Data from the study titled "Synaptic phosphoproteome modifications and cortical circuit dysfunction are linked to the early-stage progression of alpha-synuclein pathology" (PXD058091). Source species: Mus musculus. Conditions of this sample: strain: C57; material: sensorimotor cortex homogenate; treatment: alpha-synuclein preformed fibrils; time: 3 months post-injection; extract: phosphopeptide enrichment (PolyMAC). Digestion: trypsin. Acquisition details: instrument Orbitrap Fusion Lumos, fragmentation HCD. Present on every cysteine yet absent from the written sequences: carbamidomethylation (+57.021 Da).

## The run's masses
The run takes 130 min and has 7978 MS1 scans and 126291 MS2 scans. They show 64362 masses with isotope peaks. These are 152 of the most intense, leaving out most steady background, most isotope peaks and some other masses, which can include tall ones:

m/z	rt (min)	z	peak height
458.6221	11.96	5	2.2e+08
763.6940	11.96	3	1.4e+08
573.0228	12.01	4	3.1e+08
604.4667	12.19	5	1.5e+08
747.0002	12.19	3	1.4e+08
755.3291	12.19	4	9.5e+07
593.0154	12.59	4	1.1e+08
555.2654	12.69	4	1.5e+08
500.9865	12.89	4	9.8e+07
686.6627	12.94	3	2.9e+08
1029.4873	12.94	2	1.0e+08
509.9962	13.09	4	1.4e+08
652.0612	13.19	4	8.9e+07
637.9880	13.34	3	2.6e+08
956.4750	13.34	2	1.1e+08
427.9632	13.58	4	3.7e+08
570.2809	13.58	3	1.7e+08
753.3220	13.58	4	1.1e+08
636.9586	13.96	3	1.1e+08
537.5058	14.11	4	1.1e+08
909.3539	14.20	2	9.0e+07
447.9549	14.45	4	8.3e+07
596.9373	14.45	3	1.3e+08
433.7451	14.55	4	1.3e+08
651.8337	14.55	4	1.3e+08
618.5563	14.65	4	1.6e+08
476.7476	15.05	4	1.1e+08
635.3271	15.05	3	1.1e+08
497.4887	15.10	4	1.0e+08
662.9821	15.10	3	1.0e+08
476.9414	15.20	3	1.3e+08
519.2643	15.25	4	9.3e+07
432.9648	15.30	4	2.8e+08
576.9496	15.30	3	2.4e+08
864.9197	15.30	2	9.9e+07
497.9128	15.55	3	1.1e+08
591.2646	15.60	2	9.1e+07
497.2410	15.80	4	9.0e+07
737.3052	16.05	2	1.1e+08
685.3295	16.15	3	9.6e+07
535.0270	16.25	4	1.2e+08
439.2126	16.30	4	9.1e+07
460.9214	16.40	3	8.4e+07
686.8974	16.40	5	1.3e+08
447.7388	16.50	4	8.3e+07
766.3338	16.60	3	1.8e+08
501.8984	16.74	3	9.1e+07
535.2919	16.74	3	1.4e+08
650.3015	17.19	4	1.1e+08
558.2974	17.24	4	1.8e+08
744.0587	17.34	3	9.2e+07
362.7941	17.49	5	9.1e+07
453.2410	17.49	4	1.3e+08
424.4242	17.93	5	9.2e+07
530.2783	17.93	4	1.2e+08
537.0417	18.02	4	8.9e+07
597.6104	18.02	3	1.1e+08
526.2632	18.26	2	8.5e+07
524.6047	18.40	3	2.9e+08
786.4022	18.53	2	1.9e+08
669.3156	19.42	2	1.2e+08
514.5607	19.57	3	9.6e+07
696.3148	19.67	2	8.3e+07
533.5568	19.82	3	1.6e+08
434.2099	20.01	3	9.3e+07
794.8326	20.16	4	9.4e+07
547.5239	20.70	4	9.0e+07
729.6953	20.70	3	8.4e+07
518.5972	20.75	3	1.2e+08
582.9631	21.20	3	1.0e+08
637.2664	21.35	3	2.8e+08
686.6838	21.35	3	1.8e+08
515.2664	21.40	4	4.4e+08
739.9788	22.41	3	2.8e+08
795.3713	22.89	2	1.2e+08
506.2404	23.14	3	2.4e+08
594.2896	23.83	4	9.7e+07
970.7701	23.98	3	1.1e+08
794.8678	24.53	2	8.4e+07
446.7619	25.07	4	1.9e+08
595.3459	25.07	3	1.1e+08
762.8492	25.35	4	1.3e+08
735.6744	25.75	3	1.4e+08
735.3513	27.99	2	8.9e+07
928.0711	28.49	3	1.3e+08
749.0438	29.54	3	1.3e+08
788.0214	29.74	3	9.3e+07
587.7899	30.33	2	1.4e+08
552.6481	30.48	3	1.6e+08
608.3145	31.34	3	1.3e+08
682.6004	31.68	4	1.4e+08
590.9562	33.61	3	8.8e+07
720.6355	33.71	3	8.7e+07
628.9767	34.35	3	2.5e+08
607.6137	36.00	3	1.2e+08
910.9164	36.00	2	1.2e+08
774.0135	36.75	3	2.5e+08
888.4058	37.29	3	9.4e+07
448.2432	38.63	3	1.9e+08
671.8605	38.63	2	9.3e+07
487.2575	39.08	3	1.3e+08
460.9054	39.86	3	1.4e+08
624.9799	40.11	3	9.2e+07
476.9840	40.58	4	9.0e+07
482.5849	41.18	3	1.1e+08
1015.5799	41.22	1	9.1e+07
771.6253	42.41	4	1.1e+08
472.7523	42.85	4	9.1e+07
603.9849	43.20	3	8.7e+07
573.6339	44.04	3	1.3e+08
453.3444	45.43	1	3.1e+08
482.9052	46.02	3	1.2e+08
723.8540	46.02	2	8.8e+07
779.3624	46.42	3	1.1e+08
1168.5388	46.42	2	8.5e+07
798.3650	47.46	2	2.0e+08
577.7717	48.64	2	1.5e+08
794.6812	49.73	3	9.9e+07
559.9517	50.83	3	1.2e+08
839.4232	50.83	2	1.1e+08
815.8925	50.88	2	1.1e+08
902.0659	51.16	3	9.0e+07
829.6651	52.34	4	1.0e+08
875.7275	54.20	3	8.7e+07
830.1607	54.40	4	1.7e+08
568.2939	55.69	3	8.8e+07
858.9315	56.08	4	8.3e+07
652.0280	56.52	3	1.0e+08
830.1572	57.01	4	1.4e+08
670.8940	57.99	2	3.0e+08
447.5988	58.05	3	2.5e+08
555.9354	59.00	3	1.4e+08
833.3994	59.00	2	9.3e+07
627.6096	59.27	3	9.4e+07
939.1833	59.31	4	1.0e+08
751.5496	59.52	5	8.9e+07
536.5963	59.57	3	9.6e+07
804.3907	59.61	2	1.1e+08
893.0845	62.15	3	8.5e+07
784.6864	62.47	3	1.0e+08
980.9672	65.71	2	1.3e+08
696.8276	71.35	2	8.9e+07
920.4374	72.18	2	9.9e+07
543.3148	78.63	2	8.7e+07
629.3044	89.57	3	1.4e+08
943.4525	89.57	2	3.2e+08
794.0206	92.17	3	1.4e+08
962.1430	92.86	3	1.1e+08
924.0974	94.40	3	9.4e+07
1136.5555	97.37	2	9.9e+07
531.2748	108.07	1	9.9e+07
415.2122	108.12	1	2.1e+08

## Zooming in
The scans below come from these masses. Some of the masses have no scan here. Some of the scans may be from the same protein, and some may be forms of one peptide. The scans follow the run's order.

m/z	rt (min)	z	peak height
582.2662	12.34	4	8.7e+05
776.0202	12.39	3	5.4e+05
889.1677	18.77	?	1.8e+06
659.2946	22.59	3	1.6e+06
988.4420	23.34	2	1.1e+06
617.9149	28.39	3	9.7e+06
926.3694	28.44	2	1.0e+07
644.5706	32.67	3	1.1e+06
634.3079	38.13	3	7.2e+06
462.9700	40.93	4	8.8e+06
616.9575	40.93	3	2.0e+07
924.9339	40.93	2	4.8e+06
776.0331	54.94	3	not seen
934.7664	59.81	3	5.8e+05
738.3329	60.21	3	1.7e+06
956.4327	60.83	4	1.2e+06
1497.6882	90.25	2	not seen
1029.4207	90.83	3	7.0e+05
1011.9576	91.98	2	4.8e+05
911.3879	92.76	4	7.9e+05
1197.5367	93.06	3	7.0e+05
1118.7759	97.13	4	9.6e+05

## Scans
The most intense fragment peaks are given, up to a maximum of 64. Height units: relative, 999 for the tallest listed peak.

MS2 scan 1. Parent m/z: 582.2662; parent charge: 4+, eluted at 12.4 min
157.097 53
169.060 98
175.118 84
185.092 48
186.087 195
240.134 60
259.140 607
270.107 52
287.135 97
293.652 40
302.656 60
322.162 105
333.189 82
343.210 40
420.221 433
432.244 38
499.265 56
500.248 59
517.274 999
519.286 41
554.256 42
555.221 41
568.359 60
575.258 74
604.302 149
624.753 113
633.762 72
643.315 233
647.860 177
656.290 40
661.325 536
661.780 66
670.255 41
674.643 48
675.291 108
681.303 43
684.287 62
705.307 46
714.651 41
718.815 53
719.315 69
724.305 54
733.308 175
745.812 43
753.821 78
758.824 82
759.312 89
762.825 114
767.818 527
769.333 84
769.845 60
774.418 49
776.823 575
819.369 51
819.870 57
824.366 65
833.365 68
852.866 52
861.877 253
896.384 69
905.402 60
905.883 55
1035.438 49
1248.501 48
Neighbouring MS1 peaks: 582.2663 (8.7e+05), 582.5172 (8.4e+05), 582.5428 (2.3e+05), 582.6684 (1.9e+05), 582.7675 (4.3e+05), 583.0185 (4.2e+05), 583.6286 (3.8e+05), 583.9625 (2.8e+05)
Best candidate: GQTPN[Deamidated]HNQRDGDSGSLGSPSASR
Confidence: uncertain
Not ruled out: GQTPNHN[Deamidated]QRDGDSGSLGSPSASR [uncertain]; GQTPNHNQ[Deamidated]RDGDSGSLGSPSASR [outside chance]
Source protein: Sphingomyelin phosphodiesterase 3 (Smpd3, Q9JJY3)
Fragment annotation (first sequence):
  175.118 y1
  333.189 y3
  420.221 y4
  517.274 y5
  259.140 y5++
  604.302 y6
  302.656 y6++
  661.325 y7
  774.418 y8
  186.087 b2
  287.135 b3
  575.258 b10++
  733.308 b14++
  776.823 b15++
  833.365 b16++
  861.877 b17++
  905.402 b18++
  499.265 y5-H2O
  500.248 y5-NH3
  293.652 y6-H2O++
  643.315 y7-H2O
  322.162 y7-H2O++
  169.060 b2-NH3
  270.107 b3-NH3
  724.305 b14-H2O++
  767.818 b15-H2O++
  824.366 b16-H2O++
  852.866 b17-H2O++
  896.384 b18-H2O++
  157.097 int(SP-CO)
  185.092 int(SP)

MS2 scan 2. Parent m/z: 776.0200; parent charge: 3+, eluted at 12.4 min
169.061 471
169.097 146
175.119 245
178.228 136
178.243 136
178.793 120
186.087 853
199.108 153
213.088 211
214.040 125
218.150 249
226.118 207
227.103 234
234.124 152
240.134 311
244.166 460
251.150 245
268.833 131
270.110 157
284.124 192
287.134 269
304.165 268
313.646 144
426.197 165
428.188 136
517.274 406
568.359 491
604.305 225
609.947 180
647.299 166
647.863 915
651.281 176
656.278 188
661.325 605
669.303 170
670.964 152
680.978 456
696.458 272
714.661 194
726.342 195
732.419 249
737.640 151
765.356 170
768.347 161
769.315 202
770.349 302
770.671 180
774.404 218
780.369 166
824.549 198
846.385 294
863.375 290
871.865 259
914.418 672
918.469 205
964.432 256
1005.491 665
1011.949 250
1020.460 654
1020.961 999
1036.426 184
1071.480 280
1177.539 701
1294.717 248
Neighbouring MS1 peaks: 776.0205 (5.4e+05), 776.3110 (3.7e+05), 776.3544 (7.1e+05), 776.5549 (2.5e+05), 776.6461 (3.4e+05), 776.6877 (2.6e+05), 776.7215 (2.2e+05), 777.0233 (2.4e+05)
Best candidate: GQTPN[Deamidated]HNQRDGDSGSLGSPSASR
Confidence: favoured
Not ruled out: GQTPNHN[Deamidated]QRDGDSGSLGSPSASR [outside chance]; GQTPNHNQ[Deamidated]RDGDSGSLGSPSASR [outside chance]
Source protein: Sphingomyelin phosphodiesterase 3 (Smpd3, Q9JJY3)
Fragment annotation (first sequence):
  175.119 y1
  517.274 y5
  604.305 y6
  661.325 y7
  774.404 y8
  918.469 y10
  1005.491 y11
  1177.539 y13
  914.418 y18++
  1020.460 y20++
  186.087 b2
  287.134 b3
  1011.949 y20-NH3++
  169.061 b2-NH3
  270.110 b3-NH3
  770.349 prec-NH3+++
  1020.961 y20++ iso1

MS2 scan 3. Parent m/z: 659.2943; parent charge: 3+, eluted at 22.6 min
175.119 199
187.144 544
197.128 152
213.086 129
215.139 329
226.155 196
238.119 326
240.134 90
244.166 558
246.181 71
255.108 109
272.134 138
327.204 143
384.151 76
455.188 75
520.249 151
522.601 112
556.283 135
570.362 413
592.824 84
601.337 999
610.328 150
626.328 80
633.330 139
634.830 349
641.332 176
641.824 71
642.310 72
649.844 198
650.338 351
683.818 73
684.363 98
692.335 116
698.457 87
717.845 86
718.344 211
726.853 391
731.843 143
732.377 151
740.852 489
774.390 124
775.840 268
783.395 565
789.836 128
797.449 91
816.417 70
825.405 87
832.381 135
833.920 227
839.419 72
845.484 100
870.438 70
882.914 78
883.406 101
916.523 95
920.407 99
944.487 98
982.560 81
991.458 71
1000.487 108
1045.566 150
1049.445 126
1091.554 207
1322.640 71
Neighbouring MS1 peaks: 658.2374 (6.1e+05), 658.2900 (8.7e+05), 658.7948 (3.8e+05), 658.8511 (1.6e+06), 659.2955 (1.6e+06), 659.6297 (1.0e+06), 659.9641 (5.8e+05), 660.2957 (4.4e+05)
Best candidate: LTLS[Phospho]DGES[Phospho]GEEKPTKPK
Confidence: secure
Source protein: Transcriptional regulator ATRX (Atrx, Q61687)
Fragment annotation:
  244.166 y2
  570.362 y5
  698.457 y6
  683.818 y12++
  215.139 b2
  226.155 y2-H2O
  634.830 y12-H3PO4++
  775.840 y14-H3PO4++
  832.381 y15-H3PO4++
  882.914 y16-H3PO4++
  197.128 b2-H2O
  187.144 a2
  327.204 int(KPT)
Likely co-fragmented peptide: DREALVISGSGGR [z=2] - y1 175.119, b2 272.134, y6 520.249, y7 633.330, b7 797.449, y9 845.484, y10 916.523, y11 1045.566

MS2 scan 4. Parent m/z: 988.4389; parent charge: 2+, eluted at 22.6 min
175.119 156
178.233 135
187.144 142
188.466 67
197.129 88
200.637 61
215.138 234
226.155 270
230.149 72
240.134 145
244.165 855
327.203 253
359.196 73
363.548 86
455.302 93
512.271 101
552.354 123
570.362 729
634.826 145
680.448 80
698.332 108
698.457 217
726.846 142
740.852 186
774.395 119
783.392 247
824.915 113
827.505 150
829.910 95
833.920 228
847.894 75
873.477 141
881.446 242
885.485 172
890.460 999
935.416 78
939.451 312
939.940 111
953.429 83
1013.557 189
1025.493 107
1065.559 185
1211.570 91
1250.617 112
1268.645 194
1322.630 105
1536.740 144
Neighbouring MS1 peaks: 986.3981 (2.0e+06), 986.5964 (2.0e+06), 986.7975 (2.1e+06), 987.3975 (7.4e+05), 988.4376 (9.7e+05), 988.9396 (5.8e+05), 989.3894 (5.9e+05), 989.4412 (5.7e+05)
Same neutral mass as scan 3, at another charge and at about the same time. The peaks in common include that scan's b2, y2, y5 and y6.
Best candidate: LTLS[Phospho]DGES[Phospho]GEEKPTKPK
Confidence: probable
Not ruled out: LT[Phospho]LSDGES[Phospho]GEEKPTKPK [outside chance]
Source protein: Transcriptional regulator ATRX (Atrx, Q61687)
Fragment annotation (first sequence):
  244.165 y2
  570.362 y5
  698.457 y6
  827.505 y7
  1013.557 y9
  215.138 b2
  226.155 y2-H2O
  455.302 y4-H2O
  552.354 y5-H2O
  680.448 y6-H2O
  1268.645 y12-H3PO4
  634.826 y12-H3PO4++
  197.129 b2-H2O
  512.271 b5-H3PO4
  698.332 b7-H3PO4
  187.144 a2
  939.451 prec-H3PO4++
  230.149 int(TK)
  327.203 int(KPT)

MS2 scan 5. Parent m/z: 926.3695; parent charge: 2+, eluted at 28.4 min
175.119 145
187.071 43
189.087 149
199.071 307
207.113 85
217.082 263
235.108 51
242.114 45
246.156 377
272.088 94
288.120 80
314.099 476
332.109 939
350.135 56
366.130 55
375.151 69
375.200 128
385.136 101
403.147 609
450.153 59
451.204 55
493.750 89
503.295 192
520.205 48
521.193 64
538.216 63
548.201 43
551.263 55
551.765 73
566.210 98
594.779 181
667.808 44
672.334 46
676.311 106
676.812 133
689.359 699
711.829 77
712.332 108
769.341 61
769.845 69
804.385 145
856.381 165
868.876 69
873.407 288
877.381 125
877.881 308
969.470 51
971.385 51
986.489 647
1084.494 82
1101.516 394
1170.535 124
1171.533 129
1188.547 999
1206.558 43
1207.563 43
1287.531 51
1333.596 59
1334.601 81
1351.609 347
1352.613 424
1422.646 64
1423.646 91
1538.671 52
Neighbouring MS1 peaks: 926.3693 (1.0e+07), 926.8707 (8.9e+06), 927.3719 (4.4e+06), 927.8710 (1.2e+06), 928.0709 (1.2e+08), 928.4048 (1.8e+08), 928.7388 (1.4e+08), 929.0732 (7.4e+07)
Best candidate: DTDAYSDLS[Phospho]DGEKEAR
Confidence: secure
Source protein: Protein FAM131B (Fam131b, Q3TY60)
Fragment annotation:
  175.119 y1
  246.156 y2
  375.200 y3
  503.295 y4
  689.359 y6
  804.385 y7
  971.385 y8
  217.082 b2
  332.109 b3
  403.147 b4
  566.210 b5
  672.334 y6-NH3
  873.407 y8-H3PO4
  986.489 y9-H3PO4
  493.750 y9-H3PO4++
  1101.516 y10-H3PO4
  551.263 y10-H3PO4++
  1188.547 y11-H3PO4
  594.779 y11-H3PO4++
  1351.609 y12-H3PO4
  676.311 y12-H3PO4++
  1422.646 y13-H3PO4
  711.829 y13-H3PO4++
  769.341 y14-H3PO4++
  199.071 b2-H2O
  314.099 b3-H2O
  385.136 b4-H2O
  548.201 b5-H2O
  189.087 a2
  375.151 a4
  538.216 a5
  877.381 prec-H3PO4++
  187.071 int(DA)
  207.113 int(AY-CO)
  235.108 int(AY)
  288.120 int(TDA)
  350.135 int(DAY)
  366.130 int(YSD)
  551.765 y10-H3PO4++ iso1
  676.812 y12-H3PO4++ iso1
  712.332 y13-H3PO4++ iso1
  769.845 y14-H3PO4++ iso1
  1352.613 y12-H3PO4 iso1
  1423.646 y13-H3PO4 iso1

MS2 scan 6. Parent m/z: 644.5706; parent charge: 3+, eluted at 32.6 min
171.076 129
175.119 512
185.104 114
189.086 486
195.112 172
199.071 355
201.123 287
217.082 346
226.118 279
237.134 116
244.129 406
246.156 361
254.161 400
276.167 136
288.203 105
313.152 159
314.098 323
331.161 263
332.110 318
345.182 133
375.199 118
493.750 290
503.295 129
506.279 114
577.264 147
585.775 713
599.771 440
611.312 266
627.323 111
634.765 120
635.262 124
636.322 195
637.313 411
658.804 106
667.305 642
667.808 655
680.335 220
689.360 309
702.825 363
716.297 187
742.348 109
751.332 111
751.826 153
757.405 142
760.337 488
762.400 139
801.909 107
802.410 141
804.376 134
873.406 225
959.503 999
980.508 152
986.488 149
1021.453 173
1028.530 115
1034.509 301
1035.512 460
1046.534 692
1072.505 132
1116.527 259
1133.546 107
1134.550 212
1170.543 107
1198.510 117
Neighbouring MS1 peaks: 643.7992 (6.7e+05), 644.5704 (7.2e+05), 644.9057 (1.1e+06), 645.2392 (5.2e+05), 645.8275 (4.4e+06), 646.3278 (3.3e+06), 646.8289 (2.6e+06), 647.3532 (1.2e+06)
Against scan 5, the neutral mass is about 79.97 Da heavier. The peaks in common include that scan's b2, b3, y1, y2, y3, y4, y6 and y7.
Best candidate: DTDAYS[Phospho]DLS[Phospho]DGEKEAR
Confidence: probable
Not ruled out: DTDAY[Phospho]SDLS[Phospho]DGEKEAR [outside chance]
Source protein: Protein FAM131B (Fam131b, Q3TY60)
Fragment annotation (first sequence):
  175.119 y1
  246.156 y2
  375.199 y3
  503.295 y4
  689.360 y6
  345.182 y6++
  804.376 y7
  217.082 b2
  332.110 b3
  873.406 y8-H3PO4
  986.488 y9-H3PO4
  493.750 y9-H3PO4++
  634.765 y11-H3PO4++
  716.297 y12-H3PO4++
  199.071 b2-H2O
  314.098 b3-H2O
  189.086 a2
  635.262 y11-H3PO4++ iso1

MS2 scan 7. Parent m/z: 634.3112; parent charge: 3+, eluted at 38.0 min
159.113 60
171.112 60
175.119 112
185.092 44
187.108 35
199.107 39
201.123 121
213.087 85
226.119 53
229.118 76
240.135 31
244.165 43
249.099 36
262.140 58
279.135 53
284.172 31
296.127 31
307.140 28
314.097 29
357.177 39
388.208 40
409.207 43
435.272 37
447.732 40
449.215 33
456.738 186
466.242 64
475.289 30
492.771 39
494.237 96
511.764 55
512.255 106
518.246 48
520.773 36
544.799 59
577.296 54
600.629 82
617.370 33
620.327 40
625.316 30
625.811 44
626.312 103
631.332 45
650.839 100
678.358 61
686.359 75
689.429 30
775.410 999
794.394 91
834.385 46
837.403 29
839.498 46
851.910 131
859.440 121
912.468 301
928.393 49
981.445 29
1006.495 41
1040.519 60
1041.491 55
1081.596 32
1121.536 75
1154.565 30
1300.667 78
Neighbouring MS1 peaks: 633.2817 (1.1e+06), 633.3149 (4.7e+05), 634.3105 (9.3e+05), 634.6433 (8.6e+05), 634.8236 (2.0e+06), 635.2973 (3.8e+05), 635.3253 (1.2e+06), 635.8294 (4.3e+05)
Best candidate: TPDSEAPDVESREDLIK
Confidence: probable
Source protein: Protein phosphatase 1 regulatory subunit 21 (Ppp1r21, Q3TDD9)
Fragment annotation:
  544.799 y9++
  1300.667 y11
  650.839 y11++
  686.359 y12++
  794.394 y14++
  851.910 y15++
  600.629 y16+++
  199.107 b2
  296.127 b3-H2O
  171.112 a2
Likely co-fragmented peptide: DLQHPNEFIR [z=2] - y1 175.119, b2 229.118, b3 357.177, y3 435.272, b4 494.237, y5 678.358, y6 775.410, y7 912.468, b8 981.445, y8 1040.519

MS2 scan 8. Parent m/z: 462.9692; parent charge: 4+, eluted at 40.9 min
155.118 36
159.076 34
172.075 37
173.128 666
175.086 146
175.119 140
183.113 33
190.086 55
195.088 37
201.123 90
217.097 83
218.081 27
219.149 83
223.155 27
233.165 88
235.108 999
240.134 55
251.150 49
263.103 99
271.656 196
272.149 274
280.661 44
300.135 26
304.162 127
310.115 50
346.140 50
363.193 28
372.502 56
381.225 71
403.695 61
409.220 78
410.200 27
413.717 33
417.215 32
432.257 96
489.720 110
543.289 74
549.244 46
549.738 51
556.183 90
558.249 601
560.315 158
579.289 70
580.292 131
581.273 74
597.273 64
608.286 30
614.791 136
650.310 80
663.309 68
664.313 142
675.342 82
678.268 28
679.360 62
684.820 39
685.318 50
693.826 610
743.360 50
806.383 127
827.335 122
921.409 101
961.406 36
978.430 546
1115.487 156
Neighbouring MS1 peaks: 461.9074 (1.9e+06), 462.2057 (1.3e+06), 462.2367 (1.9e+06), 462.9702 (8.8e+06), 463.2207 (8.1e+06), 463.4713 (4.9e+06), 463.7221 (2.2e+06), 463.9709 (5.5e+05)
Best candidate: DFTVSALHGDMDQKER
Confidence: secure
Source protein: Eukaryotic initiation factor 4A-II (Eif4a2, P10630)
Fragment annotation:
  175.119 y1
  304.162 y2
  432.257 y3
  560.315 y4
  280.661 y4++
  675.342 y5
  806.383 y6
  403.695 y6++
  921.409 y7
  978.430 y8
  489.720 y8++
  1115.487 y9
  558.249 y9++
  372.502 y9+++
  614.791 y10++
  410.200 y10+++
  650.310 y11++
  693.826 y12++
  743.360 y13++
  263.103 b2
  543.289 y4-NH3
  271.656 y4-H2O++
  272.149 y4-NH3++
  961.406 y8-NH3
  549.244 y9-H2O++
  549.738 y9-NH3++
  684.820 y12-H2O++
  685.318 y12-NH3++
  346.140 b3-H2O
  235.108 a2
  159.076 int(SA)
  173.128 int(TV-CO)
  183.113 int(TV-H2O)
  195.088 int(HG)
  201.123 int(TV)
  223.155 int(LH-CO)
  251.150 int(LH)
  310.115 int(HGD)
  409.220 int(SALH)

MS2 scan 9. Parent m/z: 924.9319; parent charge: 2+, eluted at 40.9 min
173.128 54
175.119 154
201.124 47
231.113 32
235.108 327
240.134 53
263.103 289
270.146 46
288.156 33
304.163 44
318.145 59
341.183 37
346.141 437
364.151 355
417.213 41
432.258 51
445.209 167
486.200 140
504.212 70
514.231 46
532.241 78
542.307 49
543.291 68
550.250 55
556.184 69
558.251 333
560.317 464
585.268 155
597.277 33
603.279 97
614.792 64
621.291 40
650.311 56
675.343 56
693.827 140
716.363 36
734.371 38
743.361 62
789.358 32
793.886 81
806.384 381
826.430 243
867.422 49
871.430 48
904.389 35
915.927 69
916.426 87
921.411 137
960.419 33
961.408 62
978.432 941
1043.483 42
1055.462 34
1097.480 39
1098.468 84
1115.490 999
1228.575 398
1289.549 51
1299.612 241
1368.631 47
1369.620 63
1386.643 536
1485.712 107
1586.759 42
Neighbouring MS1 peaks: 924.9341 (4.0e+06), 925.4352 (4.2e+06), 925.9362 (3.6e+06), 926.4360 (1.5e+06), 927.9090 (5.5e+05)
The same neutral mass as scan 8, in a different charge state and at about the same time. The peaks in common include scan 8's y7, y8, y9, y9++, y10++, y11++, y12++ and y13++.
Best candidate: DFTVSALHGDMDQKER
Confidence: secure
Source protein: Eukaryotic initiation factor 4A-II (Eif4a2, P10630)
Fragment annotation:
  175.119 y1
  304.163 y2
  432.258 y3
  560.317 y4
  675.343 y5
  806.384 y6
  921.411 y7
  978.432 y8
  1115.490 y9
  558.251 y9++
  1228.575 y10
  614.792 y10++
  1299.612 y11
  650.311 y11++
  1386.643 y12
  693.827 y12++
  1485.712 y13
  743.361 y13++
  1586.759 y14
  793.886 y14++
  867.422 y15++
  263.103 b2
  364.151 b3
  550.250 b5
  621.291 b6
  734.371 b7
  871.430 b8
  1043.483 b10
  1289.549 b12
  542.307 y4-H2O
  543.291 y4-NH3
  789.358 y6-NH3
  904.389 y7-NH3
  960.419 y8-H2O
  961.408 y8-NH3
  1097.480 y9-H2O
  1098.468 y9-NH3
  1368.631 y12-H2O
  1369.620 y12-NH3
  346.141 b3-H2O
  445.209 b4-H2O
  532.241 b5-H2O
  603.279 b6-H2O
  716.363 b7-H2O
  235.108 a2
  915.927 prec-H2O++
  916.426 prec-NH3++
  173.128 int(TV-CO)
  201.124 int(TV)
  270.146 int(TVS-H2O)
  288.156 int(TVS)

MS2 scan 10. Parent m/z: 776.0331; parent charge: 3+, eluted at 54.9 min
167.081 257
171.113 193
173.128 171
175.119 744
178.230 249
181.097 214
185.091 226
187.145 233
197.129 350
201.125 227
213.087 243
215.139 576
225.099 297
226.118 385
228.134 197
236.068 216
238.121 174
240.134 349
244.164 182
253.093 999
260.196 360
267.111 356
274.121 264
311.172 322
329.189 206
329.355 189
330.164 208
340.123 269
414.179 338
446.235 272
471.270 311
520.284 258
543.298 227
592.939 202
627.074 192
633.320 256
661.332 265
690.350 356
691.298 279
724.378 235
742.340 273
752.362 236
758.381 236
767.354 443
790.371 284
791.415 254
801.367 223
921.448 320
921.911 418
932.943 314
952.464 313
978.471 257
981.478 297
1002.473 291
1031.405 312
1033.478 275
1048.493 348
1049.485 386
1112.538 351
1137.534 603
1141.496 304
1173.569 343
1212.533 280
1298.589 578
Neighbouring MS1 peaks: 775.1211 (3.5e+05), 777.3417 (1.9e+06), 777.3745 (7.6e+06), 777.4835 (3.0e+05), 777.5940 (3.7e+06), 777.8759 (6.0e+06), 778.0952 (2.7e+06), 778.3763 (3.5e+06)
Best candidate: unidentified

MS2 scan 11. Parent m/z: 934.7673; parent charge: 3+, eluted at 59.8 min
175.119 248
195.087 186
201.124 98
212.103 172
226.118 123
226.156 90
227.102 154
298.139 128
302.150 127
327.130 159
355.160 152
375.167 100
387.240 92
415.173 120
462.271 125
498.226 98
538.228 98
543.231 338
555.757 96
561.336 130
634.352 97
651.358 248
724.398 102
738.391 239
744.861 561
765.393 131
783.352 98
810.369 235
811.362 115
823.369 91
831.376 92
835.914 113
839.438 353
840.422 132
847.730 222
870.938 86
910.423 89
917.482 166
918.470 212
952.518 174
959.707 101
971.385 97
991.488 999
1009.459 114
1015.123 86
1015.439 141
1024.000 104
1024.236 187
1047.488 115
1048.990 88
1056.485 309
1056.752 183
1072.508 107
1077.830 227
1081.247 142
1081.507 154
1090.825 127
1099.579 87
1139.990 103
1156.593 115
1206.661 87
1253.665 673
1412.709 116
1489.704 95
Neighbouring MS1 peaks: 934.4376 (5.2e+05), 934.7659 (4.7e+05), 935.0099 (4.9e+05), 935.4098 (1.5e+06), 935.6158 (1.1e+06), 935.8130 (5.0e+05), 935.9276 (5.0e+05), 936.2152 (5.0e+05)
Best candidate: VPAEGSEGTPEGQAGT[Phospho]PGFLTSPELHR with an M+1 precursor
Confidence: uncertain
Not ruled out: VPAEGSEGT[Phospho]PEGQAGTPGFLTSPELHR with an M+1 precursor [outside chance]; VPAEGS[Phospho]EGTPEGQAGTPGFLTSPELHR with an M+1 precursor [outside chance]
Source protein: Ectopic P granules protein 5 homolog (Epg5, Q80TA9)
Fragment annotation (first sequence):
  175.119 y1
  651.358 y5
  738.391 y6
  839.438 y7
  952.518 y8
  1099.579 y9
  1253.665 y11
  810.369 b9-H2O
  298.139 int(PAE)
  302.150 int(PGF)
  355.160 int(PAEG)

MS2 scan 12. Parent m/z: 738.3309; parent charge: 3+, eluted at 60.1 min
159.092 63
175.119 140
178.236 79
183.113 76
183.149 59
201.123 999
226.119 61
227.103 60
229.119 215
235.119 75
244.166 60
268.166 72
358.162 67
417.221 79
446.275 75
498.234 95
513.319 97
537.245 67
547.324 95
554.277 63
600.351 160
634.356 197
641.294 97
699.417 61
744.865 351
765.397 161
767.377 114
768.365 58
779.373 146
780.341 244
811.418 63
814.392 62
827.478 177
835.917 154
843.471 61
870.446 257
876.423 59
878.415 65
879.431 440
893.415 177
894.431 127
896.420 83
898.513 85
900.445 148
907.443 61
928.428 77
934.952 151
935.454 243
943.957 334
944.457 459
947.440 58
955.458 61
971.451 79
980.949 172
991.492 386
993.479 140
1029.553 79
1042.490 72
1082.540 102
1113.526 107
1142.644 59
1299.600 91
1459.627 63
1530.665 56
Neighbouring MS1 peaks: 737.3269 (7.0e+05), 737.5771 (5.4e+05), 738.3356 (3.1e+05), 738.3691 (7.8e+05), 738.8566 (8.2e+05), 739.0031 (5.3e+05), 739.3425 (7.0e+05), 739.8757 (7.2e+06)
Best candidate: DLESLS[Phospho]PREDPEMSTALSR
Confidence: secure
Source protein: Protein FAM131B (Fam131b, Q3TY60)
Fragment annotation:
  175.119 y1
  446.275 y4
  547.324 y5
  634.356 y6
  765.397 y7
  894.431 y8
  991.492 y9
  744.865 y13++
  928.428 y16++
  229.119 b2
  358.162 b3
  876.423 y8-H2O
  779.373 y14-H3PO4++
  835.917 y15-H3PO4++
  879.431 y16-H3PO4++
  943.957 y17-H3PO4++
  201.123 a2
  227.103 int(PE)
  498.234 int(PRED)
  944.457 y17-H3PO4++ iso1

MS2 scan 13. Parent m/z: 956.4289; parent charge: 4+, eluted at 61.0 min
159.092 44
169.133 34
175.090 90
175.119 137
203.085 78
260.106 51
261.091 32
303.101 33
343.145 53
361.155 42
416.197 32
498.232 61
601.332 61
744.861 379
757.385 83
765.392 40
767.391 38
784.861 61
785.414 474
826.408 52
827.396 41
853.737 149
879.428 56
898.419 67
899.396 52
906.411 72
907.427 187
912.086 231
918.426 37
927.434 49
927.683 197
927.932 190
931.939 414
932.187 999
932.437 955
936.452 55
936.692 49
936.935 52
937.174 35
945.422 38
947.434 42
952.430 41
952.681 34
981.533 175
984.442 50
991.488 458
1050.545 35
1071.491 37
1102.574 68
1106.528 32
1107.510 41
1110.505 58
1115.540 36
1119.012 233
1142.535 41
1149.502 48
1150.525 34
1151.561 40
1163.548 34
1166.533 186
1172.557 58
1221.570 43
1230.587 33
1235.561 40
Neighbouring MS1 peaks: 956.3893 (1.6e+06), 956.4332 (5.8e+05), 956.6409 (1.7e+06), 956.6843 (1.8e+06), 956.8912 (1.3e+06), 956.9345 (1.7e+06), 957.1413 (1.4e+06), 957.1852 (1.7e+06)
Compared with scan 12, this peptide measures about 1609.72 Da heavier. Shared peaks include scan 12's y1, y7, y9 and y13++.
Best candidate: RPLAPEEEEDAGCRDLESLS[Phospho]PREDPEMSTALSR
Confidence: probable
Source protein: Protein FAM131B (Fam131b, Q3TY60)
Fragment annotation:
  175.119 y1
  765.392 y7
  991.488 y9
  1235.561 y11
  744.861 y13++
  1166.533 b10
  984.442 b17++
  879.428 y16-H3PO4++
  1149.502 b10-NH3
  1119.012 b20-H3PO4++
  931.939 prec-H3PO4++++
  498.232 int(PRED)
  932.187 prec-H3PO4++++ iso1
  932.437 prec-H3PO4++++ iso2

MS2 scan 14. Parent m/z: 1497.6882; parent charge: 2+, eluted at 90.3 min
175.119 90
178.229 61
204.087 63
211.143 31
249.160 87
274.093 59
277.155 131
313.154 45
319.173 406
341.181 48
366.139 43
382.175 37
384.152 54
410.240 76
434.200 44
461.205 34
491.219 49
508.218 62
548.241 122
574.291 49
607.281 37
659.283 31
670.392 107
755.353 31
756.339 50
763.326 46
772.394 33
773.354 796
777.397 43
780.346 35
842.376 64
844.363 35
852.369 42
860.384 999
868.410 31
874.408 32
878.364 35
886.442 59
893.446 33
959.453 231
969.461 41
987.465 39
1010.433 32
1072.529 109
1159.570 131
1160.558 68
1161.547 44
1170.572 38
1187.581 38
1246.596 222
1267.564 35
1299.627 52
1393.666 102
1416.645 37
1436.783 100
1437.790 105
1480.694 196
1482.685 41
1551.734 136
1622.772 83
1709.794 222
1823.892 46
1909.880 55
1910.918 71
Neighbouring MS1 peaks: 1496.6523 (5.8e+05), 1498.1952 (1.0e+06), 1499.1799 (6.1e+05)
Best candidate: IYIDS[Phospho]PTNTSISAASFSSLVSPQGGDGSR
Confidence: favoured
Not ruled out: IYIDSPTNT[Phospho]SISAASFSSLVSPQGGDGSR [outside chance]; IYIDSPTNTS[Phospho]ISAASFSSLVSPQGGDGSR [outside chance]; IYIDSPT[Phospho]NTSISAASFSSLVSPQGGDGSR [outside chance]
Source protein: Sphingomyelin phosphodiesterase 3 (Smpd3, Q9JJY3)
Fragment annotation (first sequence):
  175.119 y1
  319.173 y3
  434.200 y4
  491.219 y5
  548.241 y6
  773.354 y8
  860.384 y9
  959.453 y10
  1072.529 y11
  1159.570 y12
  1246.596 y13
  1393.666 y14
  1480.694 y15
  1551.734 y16
  1622.772 y17
  1709.794 y18
  277.155 b2
  659.283 y7-NH3
  842.376 y9-H2O
  574.291 b5-H3PO4
  772.394 b7-H3PO4
  987.465 b9-H3PO4
  1187.581 b11-H3PO4
  1267.564 b11-H2O
  249.160 a2

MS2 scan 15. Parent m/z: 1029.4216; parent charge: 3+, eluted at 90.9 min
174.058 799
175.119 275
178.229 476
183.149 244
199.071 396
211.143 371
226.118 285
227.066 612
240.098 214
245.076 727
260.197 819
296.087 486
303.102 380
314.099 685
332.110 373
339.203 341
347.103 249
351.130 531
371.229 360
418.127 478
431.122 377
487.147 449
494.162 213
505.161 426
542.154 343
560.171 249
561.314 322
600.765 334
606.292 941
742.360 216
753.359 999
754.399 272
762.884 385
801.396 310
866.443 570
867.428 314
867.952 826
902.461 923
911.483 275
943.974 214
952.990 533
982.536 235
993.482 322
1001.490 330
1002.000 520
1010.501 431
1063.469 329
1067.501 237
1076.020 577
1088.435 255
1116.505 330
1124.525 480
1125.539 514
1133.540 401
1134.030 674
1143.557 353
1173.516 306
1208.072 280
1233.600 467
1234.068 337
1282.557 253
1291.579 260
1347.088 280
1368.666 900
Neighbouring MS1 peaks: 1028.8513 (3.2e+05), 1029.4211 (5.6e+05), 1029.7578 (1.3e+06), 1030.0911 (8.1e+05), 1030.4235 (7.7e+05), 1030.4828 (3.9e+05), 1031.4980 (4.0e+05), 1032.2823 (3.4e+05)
Best candidate: not identified

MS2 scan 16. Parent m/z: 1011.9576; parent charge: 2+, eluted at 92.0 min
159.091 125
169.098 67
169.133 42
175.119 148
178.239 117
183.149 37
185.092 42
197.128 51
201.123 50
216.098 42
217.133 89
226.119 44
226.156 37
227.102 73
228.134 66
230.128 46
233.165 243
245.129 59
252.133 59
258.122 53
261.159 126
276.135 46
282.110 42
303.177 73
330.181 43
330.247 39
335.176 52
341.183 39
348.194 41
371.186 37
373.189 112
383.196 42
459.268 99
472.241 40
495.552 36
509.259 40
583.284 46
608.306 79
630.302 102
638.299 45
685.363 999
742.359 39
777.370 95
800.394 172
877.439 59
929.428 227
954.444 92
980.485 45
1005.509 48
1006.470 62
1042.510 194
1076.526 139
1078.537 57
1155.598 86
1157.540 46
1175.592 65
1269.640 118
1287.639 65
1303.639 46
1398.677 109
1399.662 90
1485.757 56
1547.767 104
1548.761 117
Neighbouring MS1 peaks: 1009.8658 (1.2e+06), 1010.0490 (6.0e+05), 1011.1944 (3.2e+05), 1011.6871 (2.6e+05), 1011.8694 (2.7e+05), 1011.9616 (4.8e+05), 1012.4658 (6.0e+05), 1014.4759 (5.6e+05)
Best candidate: WASS[Phospho]LENLLEDPEGVQR
Confidence: uncertain
Not ruled out: WAS[Phospho]SLENLLEDPEGVQR [uncertain]
Source protein: Regulator of G-protein signaling 10 (Rgs10, Q9CQE5)
Fragment annotation (first sequence):
  175.119 y1
  303.177 y2
  459.268 y4
  685.363 y6
  800.394 y7
  929.428 y8
  1042.510 y9
  1155.598 y10
  1269.640 y11
  1398.677 y12
  258.122 b2
  230.128 a2
  227.102 int(PE)
  228.134 int(NL)
  159.091 immonium W

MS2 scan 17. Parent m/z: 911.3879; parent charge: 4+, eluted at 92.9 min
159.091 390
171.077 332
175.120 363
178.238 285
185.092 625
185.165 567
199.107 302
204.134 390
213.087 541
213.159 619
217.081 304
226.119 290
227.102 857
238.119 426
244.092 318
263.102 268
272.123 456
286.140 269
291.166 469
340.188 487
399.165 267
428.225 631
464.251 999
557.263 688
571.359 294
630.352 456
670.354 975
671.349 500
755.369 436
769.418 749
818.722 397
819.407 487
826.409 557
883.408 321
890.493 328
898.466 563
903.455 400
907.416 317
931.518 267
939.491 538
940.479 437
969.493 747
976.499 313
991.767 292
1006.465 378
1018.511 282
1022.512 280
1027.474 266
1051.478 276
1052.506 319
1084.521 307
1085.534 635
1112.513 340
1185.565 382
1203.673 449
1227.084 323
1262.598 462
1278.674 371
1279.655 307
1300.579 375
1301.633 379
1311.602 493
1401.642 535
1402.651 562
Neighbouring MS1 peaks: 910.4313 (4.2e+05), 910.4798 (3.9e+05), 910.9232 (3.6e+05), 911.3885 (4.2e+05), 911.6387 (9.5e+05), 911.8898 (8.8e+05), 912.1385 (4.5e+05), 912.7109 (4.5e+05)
Best candidate: TT[Phospho]STSNPSS[Phospho]PAPDWYKDFVTDTDAEVLEHSGK
Confidence: outside chance
Not ruled out: TTSTSNPS[Phospho]S[Phospho]PAPDWYKDFVTDTDAEVLEHSGK [outside chance]; TT[Phospho]STS[Phospho]NPSSPAPDWYKDFVTDTDAEVLEHSGK [outside chance]; T[Phospho]TSTSNPSS[Phospho]PAPDWYKDFVTDTDAEVLEHSGK [outside chance]
Source protein: Transcriptional regulator ATRX (Atrx, Q61687), if the peptide is right
Fragment annotation (first sequence):
  204.134 y2
  291.166 y3
  428.225 y4
  557.263 y5
  670.354 y6
  769.418 y7
  898.466 y8
  969.493 y9
  1084.521 y10
  1185.565 y11
  1300.579 y12
  1401.642 y13
  1027.474 y18++
  1301.633 y23-H2O++
  185.092 b2-H3PO4
  272.123 b3-H3PO4
  399.165 int(PDW)
  159.091 immonium W
  1402.651 y13 iso1

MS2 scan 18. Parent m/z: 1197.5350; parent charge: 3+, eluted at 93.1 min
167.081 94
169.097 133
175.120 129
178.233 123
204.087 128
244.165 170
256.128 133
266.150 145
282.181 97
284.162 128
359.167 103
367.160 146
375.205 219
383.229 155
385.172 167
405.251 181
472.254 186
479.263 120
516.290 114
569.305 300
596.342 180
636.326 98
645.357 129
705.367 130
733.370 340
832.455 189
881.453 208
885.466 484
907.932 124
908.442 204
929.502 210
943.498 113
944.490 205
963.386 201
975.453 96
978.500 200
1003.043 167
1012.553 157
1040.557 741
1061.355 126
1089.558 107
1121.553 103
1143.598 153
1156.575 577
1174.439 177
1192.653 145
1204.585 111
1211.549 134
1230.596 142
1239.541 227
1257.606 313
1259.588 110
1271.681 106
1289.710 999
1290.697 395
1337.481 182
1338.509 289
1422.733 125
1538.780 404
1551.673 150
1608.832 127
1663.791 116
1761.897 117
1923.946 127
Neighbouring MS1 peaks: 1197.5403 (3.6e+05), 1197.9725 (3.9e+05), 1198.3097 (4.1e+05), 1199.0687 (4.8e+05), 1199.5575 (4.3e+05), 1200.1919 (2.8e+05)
Best candidate: RSDS[Phospho]YQEDIYPMTPGTEPALTPDEWLGGINR with an M+2 precursor
Confidence: favoured
Not ruled out: RSDSY[Phospho]QEDIYPMTPGTEPALTPDEWLGGINR with an M+2 precursor [outside chance]; RS[Phospho]DSYQEDIYPMTPGTEPALTPDEWLGGINR with an M+2 precursor [outside chance]
Source protein: Coronin-2B (Coro2b, Q8BH44)
Fragment annotation (first sequence):
  175.120 y1
  516.290 y5
  944.490 y8
  1156.575 y10
  1257.606 y11
  1538.780 y14
  359.167 b3
  1061.355 b8
  1174.439 b9
  1337.481 b10
  963.386 b8-H3PO4
  1239.541 b10-H3PO4
  256.128 int(TPG)
  282.181 int(PAL)
  383.229 int(PALT)
  385.172 int(PGTE)

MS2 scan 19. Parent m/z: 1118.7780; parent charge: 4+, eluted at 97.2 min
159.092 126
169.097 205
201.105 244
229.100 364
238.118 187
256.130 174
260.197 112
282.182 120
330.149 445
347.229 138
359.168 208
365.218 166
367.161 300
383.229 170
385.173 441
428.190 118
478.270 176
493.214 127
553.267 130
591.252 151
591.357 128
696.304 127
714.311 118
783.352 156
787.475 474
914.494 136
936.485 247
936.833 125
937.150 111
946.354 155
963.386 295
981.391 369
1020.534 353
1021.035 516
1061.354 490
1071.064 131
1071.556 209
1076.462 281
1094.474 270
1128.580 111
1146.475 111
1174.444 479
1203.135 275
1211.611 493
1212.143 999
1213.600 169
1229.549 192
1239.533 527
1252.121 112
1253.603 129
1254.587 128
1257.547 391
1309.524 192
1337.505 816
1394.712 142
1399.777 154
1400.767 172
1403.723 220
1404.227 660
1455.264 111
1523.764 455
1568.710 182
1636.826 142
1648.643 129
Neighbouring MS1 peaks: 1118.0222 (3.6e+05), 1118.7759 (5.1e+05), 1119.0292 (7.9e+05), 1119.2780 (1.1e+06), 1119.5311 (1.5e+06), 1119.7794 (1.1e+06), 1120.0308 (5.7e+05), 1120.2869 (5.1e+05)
Best candidate: RSDS[Phospho]YQEDIYPMTPGTEPALTPDEWLGGINRDPVLMSLK
Confidence: probable
Source protein: Coronin-2B (Coro2b, Q8BH44)
Fragment annotation:
  260.197 y2
  347.229 y3
  478.270 y4
  591.357 y5
  787.475 y7
  1399.777 y13
  914.494 y16++
  1020.534 y18++
  1071.064 y19++
  1403.723 y26++
  359.168 b3
  1061.354 b8
  1174.444 b9
  1337.505 b10
  1203.135 y22-NH3++
  1394.712 y26-H2O++
  428.190 b4-H3PO4
  591.252 b5-H3PO4
  963.386 b8-H3PO4
  1076.462 b9-H3PO4
  1239.533 b10-H3PO4
  1648.643 b13-H2O
  238.118 int(TPG-H2O)
  256.130 int(TPG)
  282.182 int(PAL)
  330.149 int(PMT)
  383.229 int(PALT)
  385.173 int(PGTE)
  493.214 int(YPMT)
  159.092 immonium W
  1021.035 y18++ iso1
  1404.227 y26++ iso1

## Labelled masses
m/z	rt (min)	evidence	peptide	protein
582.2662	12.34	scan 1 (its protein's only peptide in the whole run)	GQTPN[Deamidated]HNQRDGDSGSLGSPSASR (site uncertain)	Smpd3 (rests on one peptide)
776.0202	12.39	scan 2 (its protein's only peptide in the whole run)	GQTPN[Deamidated]HNQRDGDSGSLGSPSASR (uncertain)	Smpd3 (rests on one peptide)
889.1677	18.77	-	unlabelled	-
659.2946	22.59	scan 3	LTLS[Phospho]DGES[Phospho]GEEKPTKPK	Atrx
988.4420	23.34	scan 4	LTLS[Phospho]DGES[Phospho]GEEKPTKPK (site uncertain)	Atrx
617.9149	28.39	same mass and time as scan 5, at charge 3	DTDAYSDLS[Phospho]DGEKEAR	Fam131b
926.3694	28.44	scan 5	DTDAYSDLS[Phospho]DGEKEAR	Fam131b
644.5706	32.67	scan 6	DTDAYS[Phospho]DLS[Phospho]DGEKEAR (site uncertain)	Fam131b
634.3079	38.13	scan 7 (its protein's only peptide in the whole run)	TPDSEAPDVESREDLIK	Ppp1r21 (rests on one peptide)
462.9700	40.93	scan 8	DFTVSALHGDMDQKER	Eif4a2
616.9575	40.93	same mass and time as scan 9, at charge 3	DFTVSALHGDMDQKER	Eif4a2
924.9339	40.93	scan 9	DFTVSALHGDMDQKER	Eif4a2
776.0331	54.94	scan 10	unlabelled	-
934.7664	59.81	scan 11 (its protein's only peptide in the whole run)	VPAEGSEGTPEGQAGT[Phospho]PGFLTSPELHR with an M+1 precursor (site uncertain)	Epg5 (rests on one peptide)
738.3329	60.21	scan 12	DLESLS[Phospho]PREDPEMSTALSR	Fam131b
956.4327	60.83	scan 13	RPLAPEEEEDAGCRDLESLS[Phospho]PREDPEMSTALSR	Fam131b
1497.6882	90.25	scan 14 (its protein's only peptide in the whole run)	IYIDS[Phospho]PTNTSISAASFSSLVSPQGGDGSR (site uncertain)	Smpd3 (rests on one peptide)
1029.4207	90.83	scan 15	unlabelled	-
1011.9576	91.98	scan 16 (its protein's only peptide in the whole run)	WASS[Phospho]LENLLEDPEGVQR (site uncertain)	Rgs10 (rests on one peptide)
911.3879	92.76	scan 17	TT[Phospho]STSNPSS[Phospho]PAPDWYKDFVTDTDAEVLEHSGK (only a guess)	Atrx, if the peptide is right
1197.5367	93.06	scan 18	RSDS[Phospho]YQEDIYPMTPGTEPALTPDEWLGGINR with an M+2 precursor (site uncertain)	Coro2b
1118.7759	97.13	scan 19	RSDS[Phospho]YQEDIYPMTPGTEPALTPDEWLGGINRDPVLMSLK	Coro2b

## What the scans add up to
- Scans 1, 2 and 14: 2 peptides of Sphingomyelin phosphodiesterase 3 (Smpd3, Q9JJY3). These scans cover residues 169-197 and 275-297 of its 655 residues.
- Scans 5, 6, 12 and 13: 3 peptides of Protein FAM131B (Fam131b, Q3TY60). These scans cover residues 109-124 and 278-310 of its 332 residues.
- Scans 18 and 19: 2 peptides of Coronin-2B (Coro2b, Q8BH44). These scans cover residues 360-398 of its 480 residues.